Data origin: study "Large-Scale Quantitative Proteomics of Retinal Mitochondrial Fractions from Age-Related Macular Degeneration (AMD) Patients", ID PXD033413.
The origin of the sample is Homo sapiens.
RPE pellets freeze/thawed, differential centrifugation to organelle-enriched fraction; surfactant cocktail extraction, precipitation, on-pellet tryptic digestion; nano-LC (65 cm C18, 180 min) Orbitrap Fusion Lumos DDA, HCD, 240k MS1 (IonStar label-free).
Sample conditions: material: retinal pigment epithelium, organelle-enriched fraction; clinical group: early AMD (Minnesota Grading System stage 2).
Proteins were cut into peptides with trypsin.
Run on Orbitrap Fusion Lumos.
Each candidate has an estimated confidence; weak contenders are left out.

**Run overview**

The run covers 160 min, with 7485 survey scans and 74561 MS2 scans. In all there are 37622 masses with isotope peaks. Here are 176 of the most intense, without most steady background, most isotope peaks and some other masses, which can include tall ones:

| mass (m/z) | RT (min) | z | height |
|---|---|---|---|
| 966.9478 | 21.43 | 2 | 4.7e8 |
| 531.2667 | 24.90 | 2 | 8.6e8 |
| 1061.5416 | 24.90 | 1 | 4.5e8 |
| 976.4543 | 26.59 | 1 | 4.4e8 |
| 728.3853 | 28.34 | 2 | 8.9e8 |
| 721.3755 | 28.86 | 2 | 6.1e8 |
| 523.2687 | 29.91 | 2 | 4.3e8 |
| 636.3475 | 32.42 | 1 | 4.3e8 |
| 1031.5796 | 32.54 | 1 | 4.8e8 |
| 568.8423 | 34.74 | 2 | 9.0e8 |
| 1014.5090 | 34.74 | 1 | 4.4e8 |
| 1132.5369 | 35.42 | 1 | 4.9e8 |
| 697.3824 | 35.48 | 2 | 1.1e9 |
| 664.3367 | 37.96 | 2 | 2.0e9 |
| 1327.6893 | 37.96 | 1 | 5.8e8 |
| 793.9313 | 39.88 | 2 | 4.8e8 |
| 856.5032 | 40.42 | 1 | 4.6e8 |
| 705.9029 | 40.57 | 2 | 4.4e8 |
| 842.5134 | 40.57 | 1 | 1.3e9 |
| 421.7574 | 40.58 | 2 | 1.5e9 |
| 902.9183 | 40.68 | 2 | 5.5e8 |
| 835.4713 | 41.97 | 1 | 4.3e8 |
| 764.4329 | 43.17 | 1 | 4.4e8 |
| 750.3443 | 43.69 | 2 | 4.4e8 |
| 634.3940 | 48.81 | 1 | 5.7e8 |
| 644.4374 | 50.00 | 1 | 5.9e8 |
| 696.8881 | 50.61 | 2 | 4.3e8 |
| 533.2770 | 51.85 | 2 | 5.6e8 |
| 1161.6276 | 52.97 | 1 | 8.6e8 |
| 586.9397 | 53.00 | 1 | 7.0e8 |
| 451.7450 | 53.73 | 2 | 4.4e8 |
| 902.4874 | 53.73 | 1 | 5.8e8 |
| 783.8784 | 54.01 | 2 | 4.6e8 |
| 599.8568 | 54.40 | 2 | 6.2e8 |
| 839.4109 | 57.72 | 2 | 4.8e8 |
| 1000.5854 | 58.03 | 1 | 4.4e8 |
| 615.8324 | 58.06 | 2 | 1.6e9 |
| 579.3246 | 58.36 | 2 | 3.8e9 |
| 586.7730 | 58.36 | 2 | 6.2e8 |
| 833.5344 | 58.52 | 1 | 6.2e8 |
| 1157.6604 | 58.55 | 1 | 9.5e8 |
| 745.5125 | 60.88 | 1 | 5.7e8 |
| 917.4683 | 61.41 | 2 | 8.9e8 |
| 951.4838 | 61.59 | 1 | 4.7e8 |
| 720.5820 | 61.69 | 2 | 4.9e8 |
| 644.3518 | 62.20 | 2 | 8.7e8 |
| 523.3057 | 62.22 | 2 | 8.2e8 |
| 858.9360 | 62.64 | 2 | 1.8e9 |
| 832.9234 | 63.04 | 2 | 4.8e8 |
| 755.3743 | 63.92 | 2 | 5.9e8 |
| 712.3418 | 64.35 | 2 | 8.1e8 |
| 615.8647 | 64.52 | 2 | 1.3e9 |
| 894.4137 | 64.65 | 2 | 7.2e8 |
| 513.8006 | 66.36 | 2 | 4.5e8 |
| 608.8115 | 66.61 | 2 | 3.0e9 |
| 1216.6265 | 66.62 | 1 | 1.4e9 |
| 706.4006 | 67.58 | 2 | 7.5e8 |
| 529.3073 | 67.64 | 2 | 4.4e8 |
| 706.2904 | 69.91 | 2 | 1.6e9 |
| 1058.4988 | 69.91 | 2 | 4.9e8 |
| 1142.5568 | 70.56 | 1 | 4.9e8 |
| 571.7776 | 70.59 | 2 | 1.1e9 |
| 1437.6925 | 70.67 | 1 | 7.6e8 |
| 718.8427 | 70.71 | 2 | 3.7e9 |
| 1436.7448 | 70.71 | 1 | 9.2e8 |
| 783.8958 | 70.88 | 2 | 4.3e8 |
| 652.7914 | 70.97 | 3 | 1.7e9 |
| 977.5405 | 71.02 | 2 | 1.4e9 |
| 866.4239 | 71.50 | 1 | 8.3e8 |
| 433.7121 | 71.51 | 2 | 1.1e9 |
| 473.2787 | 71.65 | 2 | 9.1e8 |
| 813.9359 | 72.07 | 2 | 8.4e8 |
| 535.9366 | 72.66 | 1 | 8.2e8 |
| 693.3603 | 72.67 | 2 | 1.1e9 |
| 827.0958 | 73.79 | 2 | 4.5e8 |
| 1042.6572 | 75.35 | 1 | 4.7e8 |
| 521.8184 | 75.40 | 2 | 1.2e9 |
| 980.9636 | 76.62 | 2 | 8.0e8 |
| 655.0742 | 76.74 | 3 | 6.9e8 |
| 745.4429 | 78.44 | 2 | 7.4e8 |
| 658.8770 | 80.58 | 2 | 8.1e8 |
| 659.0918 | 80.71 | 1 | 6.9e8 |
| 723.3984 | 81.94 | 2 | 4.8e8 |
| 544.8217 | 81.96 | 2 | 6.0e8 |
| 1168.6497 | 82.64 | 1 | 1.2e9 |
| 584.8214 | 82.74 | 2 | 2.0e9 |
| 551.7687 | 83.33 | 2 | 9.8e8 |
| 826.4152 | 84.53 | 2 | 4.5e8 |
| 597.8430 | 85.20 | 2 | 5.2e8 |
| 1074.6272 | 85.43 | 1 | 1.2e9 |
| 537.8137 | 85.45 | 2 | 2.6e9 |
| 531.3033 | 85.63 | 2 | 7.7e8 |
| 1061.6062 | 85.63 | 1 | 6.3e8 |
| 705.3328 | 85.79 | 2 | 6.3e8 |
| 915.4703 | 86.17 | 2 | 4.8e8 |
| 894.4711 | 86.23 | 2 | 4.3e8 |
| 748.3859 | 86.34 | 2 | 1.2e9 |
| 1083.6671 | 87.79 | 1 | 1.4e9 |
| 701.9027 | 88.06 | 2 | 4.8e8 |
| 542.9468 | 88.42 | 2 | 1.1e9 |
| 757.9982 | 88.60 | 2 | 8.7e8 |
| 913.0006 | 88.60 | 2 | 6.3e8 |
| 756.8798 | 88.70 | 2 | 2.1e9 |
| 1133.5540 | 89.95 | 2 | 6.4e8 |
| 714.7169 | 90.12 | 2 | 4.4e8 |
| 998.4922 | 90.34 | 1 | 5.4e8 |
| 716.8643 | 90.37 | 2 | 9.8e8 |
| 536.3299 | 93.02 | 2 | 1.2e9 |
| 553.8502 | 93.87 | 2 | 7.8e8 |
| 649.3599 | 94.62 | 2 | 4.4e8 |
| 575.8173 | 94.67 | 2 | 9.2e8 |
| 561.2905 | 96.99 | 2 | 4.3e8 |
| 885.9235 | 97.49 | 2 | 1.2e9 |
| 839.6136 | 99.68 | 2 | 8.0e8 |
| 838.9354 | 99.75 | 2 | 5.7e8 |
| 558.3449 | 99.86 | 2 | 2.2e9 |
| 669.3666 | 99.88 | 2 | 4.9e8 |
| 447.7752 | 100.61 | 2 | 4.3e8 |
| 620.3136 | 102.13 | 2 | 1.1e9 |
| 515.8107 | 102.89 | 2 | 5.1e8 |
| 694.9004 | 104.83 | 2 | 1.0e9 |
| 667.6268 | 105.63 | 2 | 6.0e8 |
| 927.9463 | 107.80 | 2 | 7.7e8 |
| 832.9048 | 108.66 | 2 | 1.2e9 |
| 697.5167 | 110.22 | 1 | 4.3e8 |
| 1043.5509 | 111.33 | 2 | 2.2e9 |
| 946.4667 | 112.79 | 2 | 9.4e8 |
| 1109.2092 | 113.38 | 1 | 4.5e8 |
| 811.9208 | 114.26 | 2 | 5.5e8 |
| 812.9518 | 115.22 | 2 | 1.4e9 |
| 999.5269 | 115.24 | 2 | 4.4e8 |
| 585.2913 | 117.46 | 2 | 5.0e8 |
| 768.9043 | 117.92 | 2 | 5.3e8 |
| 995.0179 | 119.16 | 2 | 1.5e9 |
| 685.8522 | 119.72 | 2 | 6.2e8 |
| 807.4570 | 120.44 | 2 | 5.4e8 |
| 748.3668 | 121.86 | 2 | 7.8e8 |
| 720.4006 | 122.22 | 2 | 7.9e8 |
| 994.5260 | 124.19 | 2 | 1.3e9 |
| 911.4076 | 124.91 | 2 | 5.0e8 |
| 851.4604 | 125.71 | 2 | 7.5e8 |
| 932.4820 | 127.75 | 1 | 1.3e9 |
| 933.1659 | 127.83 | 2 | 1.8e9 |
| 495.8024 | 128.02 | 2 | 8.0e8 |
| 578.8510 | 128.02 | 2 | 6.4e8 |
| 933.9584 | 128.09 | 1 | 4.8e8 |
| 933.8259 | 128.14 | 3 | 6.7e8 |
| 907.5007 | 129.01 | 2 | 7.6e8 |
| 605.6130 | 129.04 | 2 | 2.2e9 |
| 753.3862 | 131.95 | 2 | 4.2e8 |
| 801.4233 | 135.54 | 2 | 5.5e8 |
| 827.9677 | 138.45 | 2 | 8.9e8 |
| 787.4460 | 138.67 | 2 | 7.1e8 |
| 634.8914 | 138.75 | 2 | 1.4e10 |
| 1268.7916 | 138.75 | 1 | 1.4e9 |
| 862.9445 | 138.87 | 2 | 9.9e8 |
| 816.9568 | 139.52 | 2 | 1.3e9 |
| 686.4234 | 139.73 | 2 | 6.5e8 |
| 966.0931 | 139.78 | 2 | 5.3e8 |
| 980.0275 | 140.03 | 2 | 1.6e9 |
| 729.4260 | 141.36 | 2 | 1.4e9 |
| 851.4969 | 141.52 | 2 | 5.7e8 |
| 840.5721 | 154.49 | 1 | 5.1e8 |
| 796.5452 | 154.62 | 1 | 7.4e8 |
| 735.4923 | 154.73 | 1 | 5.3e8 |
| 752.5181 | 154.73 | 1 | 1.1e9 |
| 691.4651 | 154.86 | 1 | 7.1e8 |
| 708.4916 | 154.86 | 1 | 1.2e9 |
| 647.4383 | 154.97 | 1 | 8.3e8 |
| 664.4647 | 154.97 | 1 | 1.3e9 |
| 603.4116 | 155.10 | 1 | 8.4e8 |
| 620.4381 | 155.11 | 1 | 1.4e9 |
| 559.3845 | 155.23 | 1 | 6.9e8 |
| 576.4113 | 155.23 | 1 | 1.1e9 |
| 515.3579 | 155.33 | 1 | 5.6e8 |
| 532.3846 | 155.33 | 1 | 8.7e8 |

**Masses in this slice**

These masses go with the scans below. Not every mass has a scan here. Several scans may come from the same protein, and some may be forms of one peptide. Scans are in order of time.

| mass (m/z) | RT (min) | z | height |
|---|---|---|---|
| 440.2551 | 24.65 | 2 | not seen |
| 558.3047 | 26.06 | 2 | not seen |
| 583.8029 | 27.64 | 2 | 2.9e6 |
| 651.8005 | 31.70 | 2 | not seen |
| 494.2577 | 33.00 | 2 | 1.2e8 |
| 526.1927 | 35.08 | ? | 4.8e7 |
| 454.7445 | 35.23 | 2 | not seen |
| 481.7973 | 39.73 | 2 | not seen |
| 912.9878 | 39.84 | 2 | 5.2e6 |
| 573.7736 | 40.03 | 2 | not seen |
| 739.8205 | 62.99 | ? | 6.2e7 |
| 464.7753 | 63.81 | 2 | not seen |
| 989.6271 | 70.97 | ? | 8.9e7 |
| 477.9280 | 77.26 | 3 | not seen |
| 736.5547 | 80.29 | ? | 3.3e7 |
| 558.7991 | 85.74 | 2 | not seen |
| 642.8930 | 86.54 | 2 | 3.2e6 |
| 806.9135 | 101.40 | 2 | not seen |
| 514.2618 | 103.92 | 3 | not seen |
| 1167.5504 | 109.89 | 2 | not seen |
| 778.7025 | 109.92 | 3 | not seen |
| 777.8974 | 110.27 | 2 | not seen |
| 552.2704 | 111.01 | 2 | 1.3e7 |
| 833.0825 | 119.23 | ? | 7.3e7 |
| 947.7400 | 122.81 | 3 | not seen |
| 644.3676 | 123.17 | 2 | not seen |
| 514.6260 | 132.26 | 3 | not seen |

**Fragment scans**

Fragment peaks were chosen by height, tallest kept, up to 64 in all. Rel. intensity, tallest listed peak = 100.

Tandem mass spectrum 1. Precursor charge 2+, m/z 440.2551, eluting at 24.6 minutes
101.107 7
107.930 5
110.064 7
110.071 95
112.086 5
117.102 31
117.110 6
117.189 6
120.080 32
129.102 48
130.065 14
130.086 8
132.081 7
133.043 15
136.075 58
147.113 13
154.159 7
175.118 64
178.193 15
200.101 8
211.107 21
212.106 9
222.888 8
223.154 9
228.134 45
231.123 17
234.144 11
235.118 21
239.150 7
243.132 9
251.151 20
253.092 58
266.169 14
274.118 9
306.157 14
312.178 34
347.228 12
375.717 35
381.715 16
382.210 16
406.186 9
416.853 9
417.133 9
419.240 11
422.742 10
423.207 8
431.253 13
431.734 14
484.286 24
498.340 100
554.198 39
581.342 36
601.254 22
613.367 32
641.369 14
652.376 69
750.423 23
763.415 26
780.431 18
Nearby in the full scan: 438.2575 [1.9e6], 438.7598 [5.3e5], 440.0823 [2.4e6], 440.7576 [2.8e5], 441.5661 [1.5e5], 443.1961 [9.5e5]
Proposed sequence: VQAPHLSK (99%)
Source protein: Rho GTPase-activating protein 18 (ARHGAP18, Q8N392)
Explained peaks: H immonium at 110.071, y6 at 652.376, y1-H2O at 129.102, b2 at 228.134, y5 at 581.342, y7-NH3 at 763.415, y4 at 484.286, b2-NH3 at 211.107, y7 at 780.431, y7-H2O++ at 381.715, y7-NH3++ at 382.210, internal APH at 306.157, y1 at 147.113, p-H2O++ at 431.253, y3 at 347.228, internal APHL at 419.240, y2 at 234.144, y1-NH3 at 130.086, K immonium at 101.107

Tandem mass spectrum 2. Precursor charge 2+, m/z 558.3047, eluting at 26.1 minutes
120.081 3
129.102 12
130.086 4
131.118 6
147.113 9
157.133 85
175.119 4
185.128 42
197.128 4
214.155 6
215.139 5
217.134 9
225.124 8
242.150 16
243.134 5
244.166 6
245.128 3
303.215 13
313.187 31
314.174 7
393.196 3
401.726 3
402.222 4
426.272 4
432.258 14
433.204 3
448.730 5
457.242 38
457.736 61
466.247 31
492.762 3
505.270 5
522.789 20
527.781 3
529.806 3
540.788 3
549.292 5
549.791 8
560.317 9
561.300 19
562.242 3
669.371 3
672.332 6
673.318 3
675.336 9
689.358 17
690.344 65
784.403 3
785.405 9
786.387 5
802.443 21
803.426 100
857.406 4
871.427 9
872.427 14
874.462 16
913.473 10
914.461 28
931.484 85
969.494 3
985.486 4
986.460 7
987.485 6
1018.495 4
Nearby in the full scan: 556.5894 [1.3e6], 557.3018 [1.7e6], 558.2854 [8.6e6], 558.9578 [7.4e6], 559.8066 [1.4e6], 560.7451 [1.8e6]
Proposed sequence: ALQLEEERK (99%)
Source protein: Ezrin (EZR, P15311)
Explained peaks: y6 at 803.426, y7 at 931.484, a2 at 157.133, y5 at 690.344, y7-NH3++ at 457.736, b2 at 185.128, y7-H2O++ at 457.242, y7++ at 466.247, b3 at 313.187, y7-NH3 at 914.461, y8++ at 522.789, y4 at 561.300, internal LQ at 242.150, y3 at 432.258, y2 at 303.215, y1-H2O at 129.102, y7-H2O at 913.473, y1 at 147.113, internal LE-H2O at 225.124, p-NH3++ at 549.791, internal LQ-CO at 214.155, y5-H2O at 672.332, internal LE at 243.134, internal LE-CO at 215.139, b4 at 426.272, y6++ at 402.222, y1-NH3 at 130.086, b8 at 969.494, y5-NH3 at 673.318

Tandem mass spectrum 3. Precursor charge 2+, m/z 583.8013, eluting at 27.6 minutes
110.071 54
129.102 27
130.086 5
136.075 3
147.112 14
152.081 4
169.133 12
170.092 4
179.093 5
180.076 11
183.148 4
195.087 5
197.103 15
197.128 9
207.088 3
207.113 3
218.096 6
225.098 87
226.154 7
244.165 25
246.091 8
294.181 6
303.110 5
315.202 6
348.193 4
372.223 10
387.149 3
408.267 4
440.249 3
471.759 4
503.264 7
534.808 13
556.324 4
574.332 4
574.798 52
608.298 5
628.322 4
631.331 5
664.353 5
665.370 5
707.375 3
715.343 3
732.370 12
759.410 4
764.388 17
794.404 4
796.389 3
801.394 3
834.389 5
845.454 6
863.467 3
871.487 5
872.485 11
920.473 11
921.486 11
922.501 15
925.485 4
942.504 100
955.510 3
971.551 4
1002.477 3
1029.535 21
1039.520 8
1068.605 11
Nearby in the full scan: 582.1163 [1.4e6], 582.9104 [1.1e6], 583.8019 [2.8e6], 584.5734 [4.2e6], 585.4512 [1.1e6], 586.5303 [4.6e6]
Proposed sequence: HSPLTQMGPAK (98%)
Source protein: Small ribosomal subunit protein bS1m (MRPS28, Q9Y2Q9)
Explained peaks: y9 at 942.504, b2 at 225.098, H immonium at 110.071, p-H2O++ at 574.798, y1-H2O at 129.102, y10 at 1029.535, a2 at 197.103, y1 at 147.112, y7 at 732.370, y4 at 372.223, y5 at 503.264, y3 at 315.202, y8 at 845.454, b8-H2O at 834.389, y1-NH3 at 130.086, y9++ at 471.759, y9-NH3 at 925.485, b10-H2O at 1002.477, b2-H2O at 207.088, internal PLTQ at 440.249, y7-NH3 at 715.343

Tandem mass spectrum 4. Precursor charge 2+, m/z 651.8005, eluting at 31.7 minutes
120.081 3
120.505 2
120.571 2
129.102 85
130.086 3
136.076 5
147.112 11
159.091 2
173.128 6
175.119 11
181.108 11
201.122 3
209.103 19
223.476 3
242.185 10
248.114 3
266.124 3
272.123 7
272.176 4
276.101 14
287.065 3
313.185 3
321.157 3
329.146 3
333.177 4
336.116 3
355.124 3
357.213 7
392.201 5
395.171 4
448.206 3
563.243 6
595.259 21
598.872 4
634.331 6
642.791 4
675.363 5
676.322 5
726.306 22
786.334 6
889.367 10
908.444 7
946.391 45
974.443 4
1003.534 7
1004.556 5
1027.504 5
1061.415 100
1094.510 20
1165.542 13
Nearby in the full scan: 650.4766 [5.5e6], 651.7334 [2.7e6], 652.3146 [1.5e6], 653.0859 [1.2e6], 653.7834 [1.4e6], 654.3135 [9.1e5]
Proposed sequence: LKDGYYMRPC[Carbamidomethyl] (99%)
Source protein: 4-trimethylaminobutyraldehyde dehydrogenase (ALDH9A1, P49189)
Explained peaks: y8 at 1061.415, y7 at 946.391, y5 at 726.306, y9++ at 595.259, y2 at 276.101, y6 at 889.367, b2 at 242.185, b3 at 357.213, y4 at 563.243, Y immonium at 136.076, b8 at 1027.504, p-H2O++ at 642.791, internal DGY at 336.116

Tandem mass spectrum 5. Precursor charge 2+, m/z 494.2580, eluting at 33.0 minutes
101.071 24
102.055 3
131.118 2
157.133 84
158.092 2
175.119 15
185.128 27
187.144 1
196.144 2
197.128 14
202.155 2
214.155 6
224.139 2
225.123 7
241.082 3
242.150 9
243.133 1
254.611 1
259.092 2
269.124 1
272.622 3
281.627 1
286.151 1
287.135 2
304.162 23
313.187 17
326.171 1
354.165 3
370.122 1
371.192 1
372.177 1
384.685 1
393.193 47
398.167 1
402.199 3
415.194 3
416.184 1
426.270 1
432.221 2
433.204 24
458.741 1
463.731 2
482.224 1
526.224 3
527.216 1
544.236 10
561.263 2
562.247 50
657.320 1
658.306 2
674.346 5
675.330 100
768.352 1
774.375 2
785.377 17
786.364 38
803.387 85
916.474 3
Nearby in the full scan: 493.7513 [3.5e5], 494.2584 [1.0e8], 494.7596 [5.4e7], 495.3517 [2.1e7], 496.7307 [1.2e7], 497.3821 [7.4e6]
Against scan 2, the neutral mass is about 128.09 Da lighter. Shared peaks include that scan's b2, b3 and b4. Moved by the same mass: that scan's y2 to 175.119 (y1 here), y3 to 304.162 (y2 here), y4 to 433.204 (y3 here), y5 to 562.247 (y4 here), y6 to 675.330 (y5 here).
Proposed sequence: ALQLEEER (99%)
Source protein: Ezrin (EZR, P15311)
Explained peaks: y5 at 675.330, y6 at 803.387, a2 at 157.133, y4 at 562.247, y6-H2O++ at 393.193, y6-NH3 at 786.364, b2 at 185.128, Q immonium at 101.071, y3 at 433.204, y2 at 304.162, b3 at 313.187, y6-H2O at 785.377, y1 at 175.119, y4-H2O at 544.236, internal LQ at 242.150, internal LE-H2O at 225.123, internal LQ-CO at 214.155, y3-H2O at 415.194, E immonium at 102.055, internal LEE-H2O at 354.165, y4-H2O++ at 272.622, y6++ at 402.199, internal EE-H2O at 241.082, y7 at 916.474, internal EE at 259.092, y2-NH3 at 287.135, y5-NH3 at 658.306, y1-NH3 at 158.092, y2-H2O at 286.151, b4 at 426.270, y7++ at 458.741, internal LE at 243.133, internal LEE at 372.177, internal QLE at 371.192, y5-H2O at 657.320, y4++ at 281.627

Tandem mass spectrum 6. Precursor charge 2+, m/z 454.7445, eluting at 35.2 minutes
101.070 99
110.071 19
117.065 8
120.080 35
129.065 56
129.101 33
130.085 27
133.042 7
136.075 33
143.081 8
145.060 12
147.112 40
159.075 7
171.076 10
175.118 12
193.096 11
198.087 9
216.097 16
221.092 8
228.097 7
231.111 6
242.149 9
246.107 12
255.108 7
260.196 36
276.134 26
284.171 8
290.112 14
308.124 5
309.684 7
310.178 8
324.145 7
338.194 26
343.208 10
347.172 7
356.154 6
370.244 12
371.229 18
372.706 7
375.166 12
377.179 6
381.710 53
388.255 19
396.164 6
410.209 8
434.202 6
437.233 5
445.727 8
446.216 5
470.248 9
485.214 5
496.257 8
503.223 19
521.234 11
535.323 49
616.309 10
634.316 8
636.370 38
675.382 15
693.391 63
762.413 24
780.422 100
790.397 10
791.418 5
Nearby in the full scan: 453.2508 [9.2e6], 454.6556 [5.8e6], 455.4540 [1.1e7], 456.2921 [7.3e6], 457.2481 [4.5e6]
Proposed sequence: GASGTFQLK (99%)
Source protein: Heterochromatin protein 1-binding protein 3 (HP1BP3, Q5SSJ5)
Explained peaks: y7 at 780.422, a2 at 101.070, y6 at 693.391, b2 at 129.065, y7-H2O++ at 381.710, y4 at 535.323, y1 at 147.112, y5 at 636.370, y2 at 260.196, F immonium at 120.080, y1-H2O at 129.101, y1-NH3 at 130.085, y6-H2O++ at 338.194, internal FQ at 276.134, y7-H2O at 762.413, y3 at 388.255, b6-H2O at 503.223, y3-NH3 at 371.229, b3 at 216.097, y6-H2O at 675.382, y3-H2O at 370.244, internal SG at 145.060, internal SGT at 246.107, b6 at 521.234, b3-H2O at 198.087, internal QL at 242.149, internal SG-CO at 117.065, y5-NH3++ at 310.178, internal SGT-H2O at 228.097, b4-H2O at 255.108, internal AS at 159.075, y5-H2O++ at 309.684, internal TFQ at 377.179, b5-H2O at 356.154, internal GTFQ at 434.202

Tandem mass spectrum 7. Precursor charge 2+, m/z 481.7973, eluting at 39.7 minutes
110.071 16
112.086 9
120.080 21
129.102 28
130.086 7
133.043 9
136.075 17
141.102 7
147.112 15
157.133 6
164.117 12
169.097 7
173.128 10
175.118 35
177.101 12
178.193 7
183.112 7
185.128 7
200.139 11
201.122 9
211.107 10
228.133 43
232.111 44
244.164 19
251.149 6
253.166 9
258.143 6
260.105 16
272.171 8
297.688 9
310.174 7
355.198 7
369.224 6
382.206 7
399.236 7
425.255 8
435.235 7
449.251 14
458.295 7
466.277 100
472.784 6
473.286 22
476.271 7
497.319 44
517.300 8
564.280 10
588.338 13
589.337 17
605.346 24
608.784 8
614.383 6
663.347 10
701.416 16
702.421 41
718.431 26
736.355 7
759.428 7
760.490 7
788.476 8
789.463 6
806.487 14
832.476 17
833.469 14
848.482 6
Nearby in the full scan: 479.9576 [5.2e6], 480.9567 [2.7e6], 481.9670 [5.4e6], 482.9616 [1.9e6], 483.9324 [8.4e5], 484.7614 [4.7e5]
Proposed sequence: D[Dehydrated]VIRKPPR (85%)
Source protein: Calcium-transporting ATPase type 2C member 1 (ATP2C1, P98194)
Explained peaks: b4 at 466.277, y4 at 497.319, y1 at 175.118, p-NH3++ at 473.286, b4-NH3 at 449.251, R-NH3 immonium at 112.086, b5++ at 297.688, b7 at 788.476, y2 at 272.171, a2 at 169.097, b3 at 310.174, y3 at 369.224

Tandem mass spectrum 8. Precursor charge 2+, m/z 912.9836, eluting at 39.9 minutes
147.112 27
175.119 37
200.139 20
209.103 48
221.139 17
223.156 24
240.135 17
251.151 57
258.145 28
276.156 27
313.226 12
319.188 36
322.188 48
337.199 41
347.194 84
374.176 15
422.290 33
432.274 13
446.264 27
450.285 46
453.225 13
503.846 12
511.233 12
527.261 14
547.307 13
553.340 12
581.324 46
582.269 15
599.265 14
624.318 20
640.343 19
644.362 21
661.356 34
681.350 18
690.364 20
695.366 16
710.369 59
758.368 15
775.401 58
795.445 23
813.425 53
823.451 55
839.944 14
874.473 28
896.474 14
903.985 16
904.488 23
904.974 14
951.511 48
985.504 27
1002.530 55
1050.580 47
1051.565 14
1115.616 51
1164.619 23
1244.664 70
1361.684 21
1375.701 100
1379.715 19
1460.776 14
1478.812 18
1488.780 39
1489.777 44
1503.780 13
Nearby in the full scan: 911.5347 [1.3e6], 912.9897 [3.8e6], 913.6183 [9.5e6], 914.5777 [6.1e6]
Proposed sequence: KAHLMEIQVNGGTVAEK (99%)
Source protein: Large ribosomal subunit protein uL3 (RPL3, P39023)
Explained peaks: y13 at 1375.701, y3 at 347.194, y12 at 1244.664, b6 at 710.369, y8 at 775.401, internal HL at 251.151, y10 at 1002.530, b7 at 823.451, y15++ at 813.425, y11 at 1115.616, internal AHL at 322.188, b8 at 951.511, internal AH at 209.103, b9 at 1050.580, b4 at 450.285, b5 at 581.324, y14 M+1 at 1489.777, b3 at 337.199, y14 at 1488.780, b3-H2O at 319.188, y7 at 661.356, a4 at 422.290, y2-H2O at 258.145, y9 at 874.473, y1 at 147.112, y2 at 276.156, y10-NH3 at 985.504, y4 at 446.264, internal HL-CO at 223.156, p-NH3++ at 904.488, b10 at 1164.619, b13-H2O at 1361.684, b2 at 200.139, b13++ at 690.364, b13 at 1379.715, b13-H2O++ at 681.350, p-H2O++ at 903.985, y8-NH3 at 758.368, internal LME at 374.176, b14-H2O at 1460.776, b16++ at 839.944, b4-H2O at 432.274, y5 at 547.307, internal HLME at 511.233

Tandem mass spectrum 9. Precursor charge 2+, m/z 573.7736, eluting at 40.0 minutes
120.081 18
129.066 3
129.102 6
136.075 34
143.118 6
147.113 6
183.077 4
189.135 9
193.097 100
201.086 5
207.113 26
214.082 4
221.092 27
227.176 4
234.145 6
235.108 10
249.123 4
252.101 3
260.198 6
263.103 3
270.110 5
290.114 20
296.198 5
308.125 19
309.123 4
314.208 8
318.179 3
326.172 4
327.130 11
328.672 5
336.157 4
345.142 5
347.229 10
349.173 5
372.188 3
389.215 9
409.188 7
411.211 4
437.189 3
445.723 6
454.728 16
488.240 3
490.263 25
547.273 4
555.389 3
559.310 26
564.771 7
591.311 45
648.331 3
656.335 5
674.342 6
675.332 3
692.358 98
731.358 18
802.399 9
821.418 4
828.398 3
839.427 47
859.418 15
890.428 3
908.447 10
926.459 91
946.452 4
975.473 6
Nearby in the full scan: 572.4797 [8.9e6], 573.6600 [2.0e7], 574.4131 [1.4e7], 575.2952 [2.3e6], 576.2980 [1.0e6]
Proposed sequence: GYSFTTTAER[Methyl] (85%) / GYSFTTTAE[Methyl]R (5%)
Source protein: Actin, cytoplasmic 2 (ACTG1, P63261) (or a close relative)
Explained peaks (best match): a2 at 193.097, y6 at 692.358, y8 at 926.459, y7 at 839.427, y5 at 591.311, Y immonium at 136.075, b2 at 221.092, internal SF-CO at 207.113, y4 at 490.263, b3-H2O at 290.114, b3 at 308.125, F immonium at 120.081, y8-H2O++ at 454.728, y8-H2O at 908.447, internal SF at 235.108, y3 at 389.215, y1 at 189.135, p-H2O++ at 564.771, y6-H2O at 674.342, internal AE at 201.086, internal SFT at 336.157, y7-H2O at 821.418, internal AE-H2O at 183.077, y7-H2O++ at 411.211, internal FT at 249.123, y2 at 318.179, y3-NH3 at 372.188, y6-NH3 at 675.332

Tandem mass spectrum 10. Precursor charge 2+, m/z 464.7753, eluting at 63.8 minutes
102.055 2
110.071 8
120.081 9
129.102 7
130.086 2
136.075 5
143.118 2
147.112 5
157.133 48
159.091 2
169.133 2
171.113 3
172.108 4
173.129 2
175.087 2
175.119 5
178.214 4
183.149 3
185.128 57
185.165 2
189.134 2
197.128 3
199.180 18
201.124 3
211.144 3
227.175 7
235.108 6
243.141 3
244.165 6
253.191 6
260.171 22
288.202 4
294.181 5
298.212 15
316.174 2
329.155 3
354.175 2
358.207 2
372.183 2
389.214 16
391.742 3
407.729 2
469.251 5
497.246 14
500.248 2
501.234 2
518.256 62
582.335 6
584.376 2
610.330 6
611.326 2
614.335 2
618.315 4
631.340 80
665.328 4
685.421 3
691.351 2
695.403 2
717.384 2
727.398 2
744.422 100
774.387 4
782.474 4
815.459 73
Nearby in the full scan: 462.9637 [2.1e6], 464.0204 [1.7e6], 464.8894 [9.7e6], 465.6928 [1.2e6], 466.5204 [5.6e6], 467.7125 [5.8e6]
Proposed sequence: IALLEEAR[Methyl] (90%)
Source protein: Ezrin (EZR, P15311) (or a close relative)
Explained peaks: y6 at 744.422, y5 at 631.340, y7 at 815.459, y4 at 518.256, b2 at 185.128, a2 at 157.133, y2 at 260.171, internal LL-CO at 199.180, y3 at 389.214, b3 at 298.212, internal LL at 227.175, y1-NH3 at 172.108, y2-NH3 at 243.141, y5++ at 316.174, y4-H2O at 500.248, y3-NH3 at 372.183, y6-NH3 at 727.398, y4-NH3 at 501.234, y1 at 189.134, E immonium at 102.055

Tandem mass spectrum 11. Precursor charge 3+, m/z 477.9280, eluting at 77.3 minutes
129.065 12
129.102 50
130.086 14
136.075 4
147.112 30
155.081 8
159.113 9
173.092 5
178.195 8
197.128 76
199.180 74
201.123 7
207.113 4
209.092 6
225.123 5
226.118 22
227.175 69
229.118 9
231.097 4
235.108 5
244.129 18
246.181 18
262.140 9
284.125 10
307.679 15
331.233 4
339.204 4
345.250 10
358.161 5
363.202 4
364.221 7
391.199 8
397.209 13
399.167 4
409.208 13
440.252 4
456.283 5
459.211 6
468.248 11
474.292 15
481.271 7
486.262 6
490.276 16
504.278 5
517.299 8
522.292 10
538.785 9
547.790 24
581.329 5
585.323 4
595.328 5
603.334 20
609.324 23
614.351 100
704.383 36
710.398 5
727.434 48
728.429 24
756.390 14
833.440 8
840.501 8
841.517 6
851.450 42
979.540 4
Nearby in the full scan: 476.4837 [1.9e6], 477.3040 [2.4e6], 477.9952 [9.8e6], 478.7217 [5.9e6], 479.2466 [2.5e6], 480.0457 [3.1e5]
Proposed sequence: EILD[Dehydrated]KFTEEVVK (60%) / E[Dehydrated]ILDKFTEEVVK (20%)
Source protein: 4-trimethylaminobutyraldehyde dehydrogenase (ALDH9A1, P49189)
Explained peaks (best match): y1-H2O at 129.102, y7 at 851.450, y6 at 704.383, y1 at 147.112, y5 at 603.334, y2 at 246.181, y8++ at 490.276, y4 at 474.292, y1-NH3 at 130.086, y3 at 345.250, y9++ at 538.785, y7-H2O at 833.440, y8-H2O++ at 481.271, internal TEEV at 459.211, b2-H2O at 225.123, internal EEV at 358.161, y4-H2O at 456.283, b5 at 581.329, y10++ at 595.328, y5-H2O at 585.323, y8 at 979.540, internal LD[Dehydrated]K at 339.204

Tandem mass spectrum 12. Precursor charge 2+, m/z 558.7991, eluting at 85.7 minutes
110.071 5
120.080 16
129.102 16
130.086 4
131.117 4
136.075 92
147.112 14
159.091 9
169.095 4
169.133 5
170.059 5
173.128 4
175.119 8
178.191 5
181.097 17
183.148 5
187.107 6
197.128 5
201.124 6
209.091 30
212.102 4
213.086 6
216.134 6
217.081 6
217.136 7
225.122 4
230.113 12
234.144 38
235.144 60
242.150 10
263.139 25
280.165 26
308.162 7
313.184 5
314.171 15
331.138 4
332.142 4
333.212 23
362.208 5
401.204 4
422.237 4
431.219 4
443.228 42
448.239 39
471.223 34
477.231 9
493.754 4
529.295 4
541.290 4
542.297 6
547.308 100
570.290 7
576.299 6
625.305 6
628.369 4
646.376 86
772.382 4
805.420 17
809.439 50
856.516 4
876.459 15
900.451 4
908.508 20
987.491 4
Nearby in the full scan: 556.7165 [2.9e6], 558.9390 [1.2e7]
Proposed sequence: [Gln->pyro-Glu]-QPVYVVDVSK (99%)
Source protein: NADH dehydrogenase [ubiquinone] 1 alpha subcomplex subunit 9, mitochondrial (NDUFA9, Q16795)
Explained peaks: y5 at 547.308, Y immonium at 136.075, y6 at 646.376, internal VY-CO at 235.144, y7 at 809.439, a4 at 443.228, y4 at 448.239, y2 at 234.144, b4 at 471.223, b2 at 209.091, a3 at 280.165, internal VY at 263.139, y3 at 333.212, y8 at 908.508, a2 at 181.097, y1-H2O at 129.102, internal VVD at 314.171, y1 at 147.112, internal YVVD at 477.231, b5 at 570.290, b3 at 308.162, y2-H2O at 216.134, a5 at 542.297, internal VS at 187.107, internal PV at 197.128, internal PV-CO at 169.133, internal VYV at 362.208, internal VDVS at 401.204, y6-H2O at 628.369, y5-H2O at 529.295, internal VS-H2O at 169.095, y1-NH3 at 130.086

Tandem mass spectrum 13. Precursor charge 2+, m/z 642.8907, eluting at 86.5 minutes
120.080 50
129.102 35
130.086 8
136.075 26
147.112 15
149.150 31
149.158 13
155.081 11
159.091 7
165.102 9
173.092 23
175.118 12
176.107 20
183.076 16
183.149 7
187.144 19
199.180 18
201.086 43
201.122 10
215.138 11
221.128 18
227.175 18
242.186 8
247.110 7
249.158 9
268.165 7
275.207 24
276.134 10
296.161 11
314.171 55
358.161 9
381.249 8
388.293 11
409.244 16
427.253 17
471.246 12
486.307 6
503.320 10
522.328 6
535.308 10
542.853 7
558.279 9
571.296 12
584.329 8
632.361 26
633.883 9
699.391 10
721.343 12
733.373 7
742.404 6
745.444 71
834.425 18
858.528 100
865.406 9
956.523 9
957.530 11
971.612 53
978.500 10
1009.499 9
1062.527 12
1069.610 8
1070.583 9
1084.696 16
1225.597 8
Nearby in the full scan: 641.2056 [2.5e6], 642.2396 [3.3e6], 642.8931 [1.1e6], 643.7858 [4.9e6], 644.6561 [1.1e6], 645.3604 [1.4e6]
Proposed sequence: EALLLLEDIKK (99%)
Source protein: Mitochondrial ribonuclease P catalytic subunit (PRORP, O15091)
Explained peaks: y7 at 858.528, y6 at 745.444, b3 at 314.171, y8 at 971.612, b2 at 201.086, y1-H2O at 129.102, y5 at 632.361, y2 at 275.207, a2 at 173.092, internal LL-CO at 199.180, internal LL at 227.175, b4 at 427.253, b4-H2O at 409.244, y9 at 1084.696, b2-H2O at 183.076, y1 at 147.112, internal LLED at 471.246, y3 at 388.293, b3-H2O at 296.161, y4 at 503.320, p-H2O++ at 633.883, internal LED at 358.161, internal IK at 242.186, y1-NH3 at 130.086, y9++ at 542.853, b5-H2O at 522.328, y8++ at 486.307

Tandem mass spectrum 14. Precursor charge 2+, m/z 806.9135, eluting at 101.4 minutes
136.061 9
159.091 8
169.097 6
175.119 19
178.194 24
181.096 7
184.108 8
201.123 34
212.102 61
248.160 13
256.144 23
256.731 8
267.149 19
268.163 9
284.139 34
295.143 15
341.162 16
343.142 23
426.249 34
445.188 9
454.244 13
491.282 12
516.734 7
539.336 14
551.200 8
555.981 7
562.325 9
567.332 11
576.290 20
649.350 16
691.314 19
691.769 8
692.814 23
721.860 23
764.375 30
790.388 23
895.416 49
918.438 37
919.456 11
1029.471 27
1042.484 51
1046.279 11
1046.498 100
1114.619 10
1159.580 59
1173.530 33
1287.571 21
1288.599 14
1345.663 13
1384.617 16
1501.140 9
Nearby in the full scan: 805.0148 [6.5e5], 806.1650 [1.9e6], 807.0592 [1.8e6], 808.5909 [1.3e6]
Proposed sequence: LGPWIQQVDQSWR (99%)
Source protein: Folate receptor alpha (FOLR1, P15328)
Explained peaks: y8 at 1046.498, y9 at 1159.580, y7 at 918.438, a4 at 426.249, y8-NH3 at 1029.471, y11++ at 721.860, y6 at 790.388, y4 at 576.290, y5 at 691.314, y1 at 175.119, internal GPW at 341.162, a5 at 539.336, b4 at 454.244, y10 at 1345.663, b5 at 567.332, b3 at 268.163, W immonium at 159.091

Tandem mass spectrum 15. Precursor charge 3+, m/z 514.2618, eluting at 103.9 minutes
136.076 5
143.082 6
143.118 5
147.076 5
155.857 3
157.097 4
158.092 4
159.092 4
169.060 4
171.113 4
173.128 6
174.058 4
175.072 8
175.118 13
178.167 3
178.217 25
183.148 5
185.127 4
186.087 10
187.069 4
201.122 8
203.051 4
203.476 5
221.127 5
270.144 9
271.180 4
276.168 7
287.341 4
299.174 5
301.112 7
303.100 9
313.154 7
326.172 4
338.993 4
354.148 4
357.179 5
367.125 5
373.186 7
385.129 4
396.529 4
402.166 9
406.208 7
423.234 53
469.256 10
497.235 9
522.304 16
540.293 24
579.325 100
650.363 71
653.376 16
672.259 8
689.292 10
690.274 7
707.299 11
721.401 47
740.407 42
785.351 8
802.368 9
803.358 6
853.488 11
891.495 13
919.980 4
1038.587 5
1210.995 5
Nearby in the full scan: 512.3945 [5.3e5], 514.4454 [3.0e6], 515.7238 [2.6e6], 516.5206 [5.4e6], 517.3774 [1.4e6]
Proposed sequence: ANDTTFGLAAGVFTR (99%)
Source protein: 4-trimethylaminobutyraldehyde dehydrogenase (ALDH9A1, P49189)
Explained peaks: y5 at 579.325, y6 at 650.363, y3 at 423.234, y7 at 721.401, y4 at 522.304, y1 at 175.118, y9 at 891.495, b7 at 707.299, b7-H2O at 689.292, b2 at 186.087, b4 at 402.166, b8-H2O at 802.368, y2 at 276.168, b3 at 301.112, y3-NH3 at 406.208, b7-NH3 at 690.274, b8-NH3 at 803.358, internal AA at 143.082, y10 at 1038.587, internal GL-CO at 143.118, internal GL at 171.113, b4-NH3 at 385.129, b2-NH3 at 169.060, a2 at 158.092, internal LA at 185.127, internal GV at 157.097

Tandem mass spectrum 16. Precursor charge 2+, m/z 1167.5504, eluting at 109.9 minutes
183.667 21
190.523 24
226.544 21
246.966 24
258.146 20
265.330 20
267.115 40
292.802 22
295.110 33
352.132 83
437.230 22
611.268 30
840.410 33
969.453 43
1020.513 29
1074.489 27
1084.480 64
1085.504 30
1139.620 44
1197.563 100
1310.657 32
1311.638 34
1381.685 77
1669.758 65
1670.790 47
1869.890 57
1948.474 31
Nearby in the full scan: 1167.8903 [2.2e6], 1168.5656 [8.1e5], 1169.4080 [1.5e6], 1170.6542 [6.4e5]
Proposed sequence: MYGISLC[Carbamidomethyl]QAILDETKGDYEK (99%)
Source protein: Annexin A1 (ANXA1, P04083)
Explained peaks: y10 at 1197.563, b3 at 352.132, y12 at 1381.685, y9 at 1084.480, y16 at 1869.890, y8 at 969.453, a2 at 267.115, y7 at 840.410, b2 at 295.110, y11 at 1310.657, y5 at 611.268, b19-H2O++ at 1085.504, y2-H2O at 258.146

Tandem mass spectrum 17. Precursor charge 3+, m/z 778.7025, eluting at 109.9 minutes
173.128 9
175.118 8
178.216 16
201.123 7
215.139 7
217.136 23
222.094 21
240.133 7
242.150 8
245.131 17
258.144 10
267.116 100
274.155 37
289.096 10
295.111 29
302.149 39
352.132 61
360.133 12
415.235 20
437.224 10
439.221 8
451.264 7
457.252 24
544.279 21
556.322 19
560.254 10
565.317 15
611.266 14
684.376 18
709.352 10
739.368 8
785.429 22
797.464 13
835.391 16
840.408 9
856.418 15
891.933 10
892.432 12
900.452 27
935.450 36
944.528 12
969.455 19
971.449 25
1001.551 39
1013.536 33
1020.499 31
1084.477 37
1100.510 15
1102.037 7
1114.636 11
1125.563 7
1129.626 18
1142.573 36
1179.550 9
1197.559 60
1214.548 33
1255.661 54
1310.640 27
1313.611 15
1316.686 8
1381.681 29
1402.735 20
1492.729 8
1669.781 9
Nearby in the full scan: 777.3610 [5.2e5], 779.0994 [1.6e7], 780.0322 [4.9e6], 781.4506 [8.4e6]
The same neutral mass as scan 16, at another charge and at about the same time. The peaks in common include scan 16's b3, y5, y7, y8, y9, y10, y11 and y12.
Proposed sequence: MYGISLC[Carbamidomethyl]QAILDETKGDYEK (99%)
Source protein: Annexin A1 (ANXA1, P04083)
Explained peaks: a2 at 267.116, b3 at 352.132, y10 at 1197.559, y9 at 1084.477, y16++ at 935.450, y18++ at 1020.499, y12 at 1381.681, b2 at 295.111, y11 at 1310.640, y8 at 969.455, y14++ at 835.391, y5 at 611.266, y15++ M+1 at 892.432, internal C[Carbamidomethyl]QA at 360.133, y15++ at 891.933, y2-H2O at 258.144, internal C[Carbamidomethyl]Q at 289.096, y14 at 1669.781, internal IS-CO at 173.128, y10-H2O at 1179.550, y7 at 840.408, y3 at 439.221, y13-NH3 at 1492.729, y6 at 739.368, y19++ at 1102.037, internal IS at 201.123
Likely co-fragmented peptide: GLASDLGFLQGPGAVR, charge 2, m/z 779.42; its peaks: y1 at 175.118, b3 at 242.150, y6 at 556.322, y7 at 684.376, y8 at 797.464, y9 at 944.528, y10 at 1001.551, y11 at 1114.636

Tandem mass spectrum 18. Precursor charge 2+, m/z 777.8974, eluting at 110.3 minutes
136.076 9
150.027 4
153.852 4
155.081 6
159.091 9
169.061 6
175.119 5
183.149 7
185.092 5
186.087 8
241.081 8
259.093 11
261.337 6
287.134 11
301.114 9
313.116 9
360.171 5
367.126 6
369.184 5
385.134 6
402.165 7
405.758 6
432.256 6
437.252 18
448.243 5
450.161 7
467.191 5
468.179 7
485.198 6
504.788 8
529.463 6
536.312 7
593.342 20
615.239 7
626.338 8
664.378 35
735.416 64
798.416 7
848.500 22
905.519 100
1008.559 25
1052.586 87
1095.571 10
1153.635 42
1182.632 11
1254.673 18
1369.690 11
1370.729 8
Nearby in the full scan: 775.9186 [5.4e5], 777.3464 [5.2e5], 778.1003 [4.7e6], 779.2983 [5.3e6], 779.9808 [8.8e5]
Against scan 15, the neutral mass is about 14.02 Da heavier. The peaks in common include scan 15's b2, b3 and b4. Moved by the same mass: that scan's y3 to 437.252, y4 to 536.312, y5 to 593.342, y6 to 664.378, y7 to 735.416.
Proposed sequence: ANDTTFGLAAGVFTR[Methyl] (50%)
Source protein: 4-trimethylaminobutyraldehyde dehydrogenase (ALDH9A1, P49189), if the peptide is right
Explained peaks: y9 at 905.519, y10 at 1052.586, y7 at 735.416, y11 at 1153.635, y6 at 664.378, y8 at 848.500, y5 at 593.342, y3 at 437.252, y12 at 1254.673, y13 at 1369.690, b3 at 301.114, b2 at 186.087, y4 at 536.312, b4 at 402.165, b5-H2O at 485.198, b4-NH3 at 385.134, b2-NH3 at 169.061

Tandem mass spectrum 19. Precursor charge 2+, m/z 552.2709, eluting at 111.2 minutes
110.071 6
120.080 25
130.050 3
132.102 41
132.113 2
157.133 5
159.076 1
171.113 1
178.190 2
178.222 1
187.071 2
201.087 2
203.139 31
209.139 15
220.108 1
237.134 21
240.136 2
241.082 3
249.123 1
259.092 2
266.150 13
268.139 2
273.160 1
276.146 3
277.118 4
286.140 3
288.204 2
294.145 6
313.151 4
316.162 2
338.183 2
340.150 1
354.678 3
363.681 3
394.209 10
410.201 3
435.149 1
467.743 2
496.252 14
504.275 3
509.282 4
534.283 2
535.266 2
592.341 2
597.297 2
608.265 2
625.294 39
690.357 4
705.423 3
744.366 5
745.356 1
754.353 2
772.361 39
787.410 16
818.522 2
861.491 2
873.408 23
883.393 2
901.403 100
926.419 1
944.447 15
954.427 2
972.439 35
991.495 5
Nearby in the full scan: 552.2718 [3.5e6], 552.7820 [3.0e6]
Proposed sequence: [Gln->pyro-Glu]-QRIDEFEAL (99%)
Source protein: Ezrin (EZR, P15311)
Explained peaks: b7 at 901.403, y1 at 132.102, b6 at 772.361, b5 at 625.294, b8 at 972.439, y2 at 203.139, F immonium at 120.080, a7 at 873.408, a8 at 944.447, b4 at 496.252, a6 at 744.366, internal EF at 277.118, b5++ at 313.151, internal EA at 201.087, a5 at 597.297, b5-NH3 at 608.265, b2 at 268.139, b7-H2O at 883.393, b8-H2O at 954.427, b6-H2O at 754.353, internal EF-CO at 249.123

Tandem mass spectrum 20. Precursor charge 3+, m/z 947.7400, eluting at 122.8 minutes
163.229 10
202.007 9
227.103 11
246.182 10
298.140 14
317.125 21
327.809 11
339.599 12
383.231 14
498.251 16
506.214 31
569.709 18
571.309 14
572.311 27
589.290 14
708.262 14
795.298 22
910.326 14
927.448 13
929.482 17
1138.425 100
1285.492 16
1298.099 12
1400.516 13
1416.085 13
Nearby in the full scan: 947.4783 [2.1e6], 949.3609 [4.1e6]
Proposed sequence: GVC[Carbamidomethyl]ISPEAIVTADGADFPMDSSN[Deamidated]GNC[Carbamidomethyl]R (85%)
Source protein: Secreted frizzled-related protein 3 (FRZB, Q92765)
Explained peaks: y10 at 1138.425, y4 at 506.214, y7 at 795.298, b3 at 317.125, y10++ at 569.709, y11 at 1285.492, y6 at 708.262, y8 at 910.326, b9 at 927.448, y12 at 1400.516, internal PE at 227.103

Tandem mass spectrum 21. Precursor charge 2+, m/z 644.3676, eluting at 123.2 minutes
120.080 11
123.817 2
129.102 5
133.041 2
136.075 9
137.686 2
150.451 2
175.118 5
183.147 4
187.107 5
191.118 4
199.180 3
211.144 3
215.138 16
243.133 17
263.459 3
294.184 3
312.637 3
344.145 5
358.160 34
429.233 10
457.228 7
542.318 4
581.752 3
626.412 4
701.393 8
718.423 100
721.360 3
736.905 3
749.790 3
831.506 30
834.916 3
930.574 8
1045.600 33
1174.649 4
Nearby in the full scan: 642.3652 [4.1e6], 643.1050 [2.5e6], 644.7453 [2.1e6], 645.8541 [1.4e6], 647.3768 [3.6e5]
Proposed sequence: unassigned

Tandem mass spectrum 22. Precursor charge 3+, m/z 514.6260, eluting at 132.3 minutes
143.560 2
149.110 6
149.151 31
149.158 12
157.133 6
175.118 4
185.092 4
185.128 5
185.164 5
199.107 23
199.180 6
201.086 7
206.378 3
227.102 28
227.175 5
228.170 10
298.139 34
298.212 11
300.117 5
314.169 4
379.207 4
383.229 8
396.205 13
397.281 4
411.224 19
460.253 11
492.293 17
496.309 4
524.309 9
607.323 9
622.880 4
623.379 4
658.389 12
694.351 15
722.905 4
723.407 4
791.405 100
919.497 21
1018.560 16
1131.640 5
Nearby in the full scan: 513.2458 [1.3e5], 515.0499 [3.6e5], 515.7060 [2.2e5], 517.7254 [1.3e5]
Proposed sequence: PEAIIVKPSDIFGR (99%)
Source protein: NADH dehydrogenase [ubiquinone] 1 alpha subcomplex subunit 9, mitochondrial (NDUFA9, Q16795)
Explained peaks: y7 at 791.405, b3 at 298.139, b2 at 227.102, a2 at 199.107, y8 at 919.497, b4 at 411.224, y4 at 492.293, y9 at 1018.560, y6 at 694.351, y7++ at 396.205, y12++ at 658.389, y8++ at 460.253, internal AII at 298.212, internal VK at 228.170, y5 at 607.323, b5 at 524.309, a4 at 383.229, internal EA at 201.086, internal AI-CO at 157.133, internal II-CO at 199.180, y10 at 1131.640, internal II at 227.175, internal AI at 185.128, internal PSD at 300.117, a5 at 496.309, y13++ M+1 at 723.407, b6 at 623.379, y3 at 379.207, internal EAI at 314.169, y13++ at 722.905, y11++ at 622.880, internal PS at 185.092, internal AIIV at 397.281, y1 at 175.118

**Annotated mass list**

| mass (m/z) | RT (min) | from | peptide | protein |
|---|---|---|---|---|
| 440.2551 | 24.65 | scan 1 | VQAPHLSK | ARHGAP18 |
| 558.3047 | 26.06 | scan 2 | ALQLEEERK | EZR |
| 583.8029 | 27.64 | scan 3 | HSPLTQMGPAK | MRPS28 |
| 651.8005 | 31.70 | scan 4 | LKDGYYMRPC[Carbamidomethyl] | ALDH9A1 |
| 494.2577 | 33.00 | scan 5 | ALQLEEER | EZR |
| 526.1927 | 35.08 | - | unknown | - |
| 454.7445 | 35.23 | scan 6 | GASGTFQLK | HP1BP3 |
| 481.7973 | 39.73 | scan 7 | D[Dehydrated]VIRKPPR | ATP2C1 |
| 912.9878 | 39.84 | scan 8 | KAHLMEIQVNGGTVAEK | RPL3 |
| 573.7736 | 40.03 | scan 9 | GYSFTTTAER[Methyl] (site uncertain) | ACTG1 (or a close relative) |
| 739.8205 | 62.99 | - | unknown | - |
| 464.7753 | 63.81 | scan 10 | IALLEEAR[Methyl] | EZR (or a close relative) |
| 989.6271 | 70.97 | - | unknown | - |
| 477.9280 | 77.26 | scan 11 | EILD[Dehydrated]KFTEEVVK (site uncertain) | ALDH9A1 |
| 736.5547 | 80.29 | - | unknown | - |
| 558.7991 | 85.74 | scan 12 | [Gln->pyro-Glu]-QPVYVVDVSK | NDUFA9 |
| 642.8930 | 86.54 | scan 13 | EALLLLEDIKK | PRORP |
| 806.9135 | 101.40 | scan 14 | LGPWIQQVDQSWR | FOLR1 |
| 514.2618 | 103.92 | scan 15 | ANDTTFGLAAGVFTR | ALDH9A1 |
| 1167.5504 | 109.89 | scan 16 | MYGISLC[Carbamidomethyl]QAILDETKGDYEK | ANXA1 |
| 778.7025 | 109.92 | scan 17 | MYGISLC[Carbamidomethyl]QAILDETKGDYEK | ANXA1 |
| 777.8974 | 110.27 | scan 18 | ANDTTFGLAAGVFTR[Methyl] (uncertain) | ALDH9A1, if the peptide is right |
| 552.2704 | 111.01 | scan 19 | [Gln->pyro-Glu]-QRIDEFEAL | EZR |
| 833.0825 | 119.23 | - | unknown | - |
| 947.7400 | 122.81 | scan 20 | GVC[Carbamidomethyl]ISPEAIVTADGADFPMDSSN[Deamidated]GNC[Carbamidomethyl]R | FRZB |
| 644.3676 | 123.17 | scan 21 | unknown | - |
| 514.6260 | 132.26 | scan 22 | PEAIIVKPSDIFGR | NDUFA9 |

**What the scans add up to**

- Scans 2, 5, 10 and 19: 4 peptides of Ezrin (EZR, P15311). These scans cover residues 372-380, 428-435 and 578-586 of its 586 residues. 1 of the peptides could also come from a close relative.
- Scans 4, 11 and 15: 3 peptides of 4-trimethylaminobutyraldehyde dehydrogenase (ALDH9A1, P49189). These scans cover residues 299-310, 367-376 and 412-426 of its 494 residues. Scan 18 may belong here too.
- Scans 12 and 22: 2 peptides of NADH dehydrogenase [ubiquinone] 1 alpha subcomplex subunit 9, mitochondrial (NDUFA9, Q16795). These scans cover residues 196-209 and 238-247 of its 377 residues.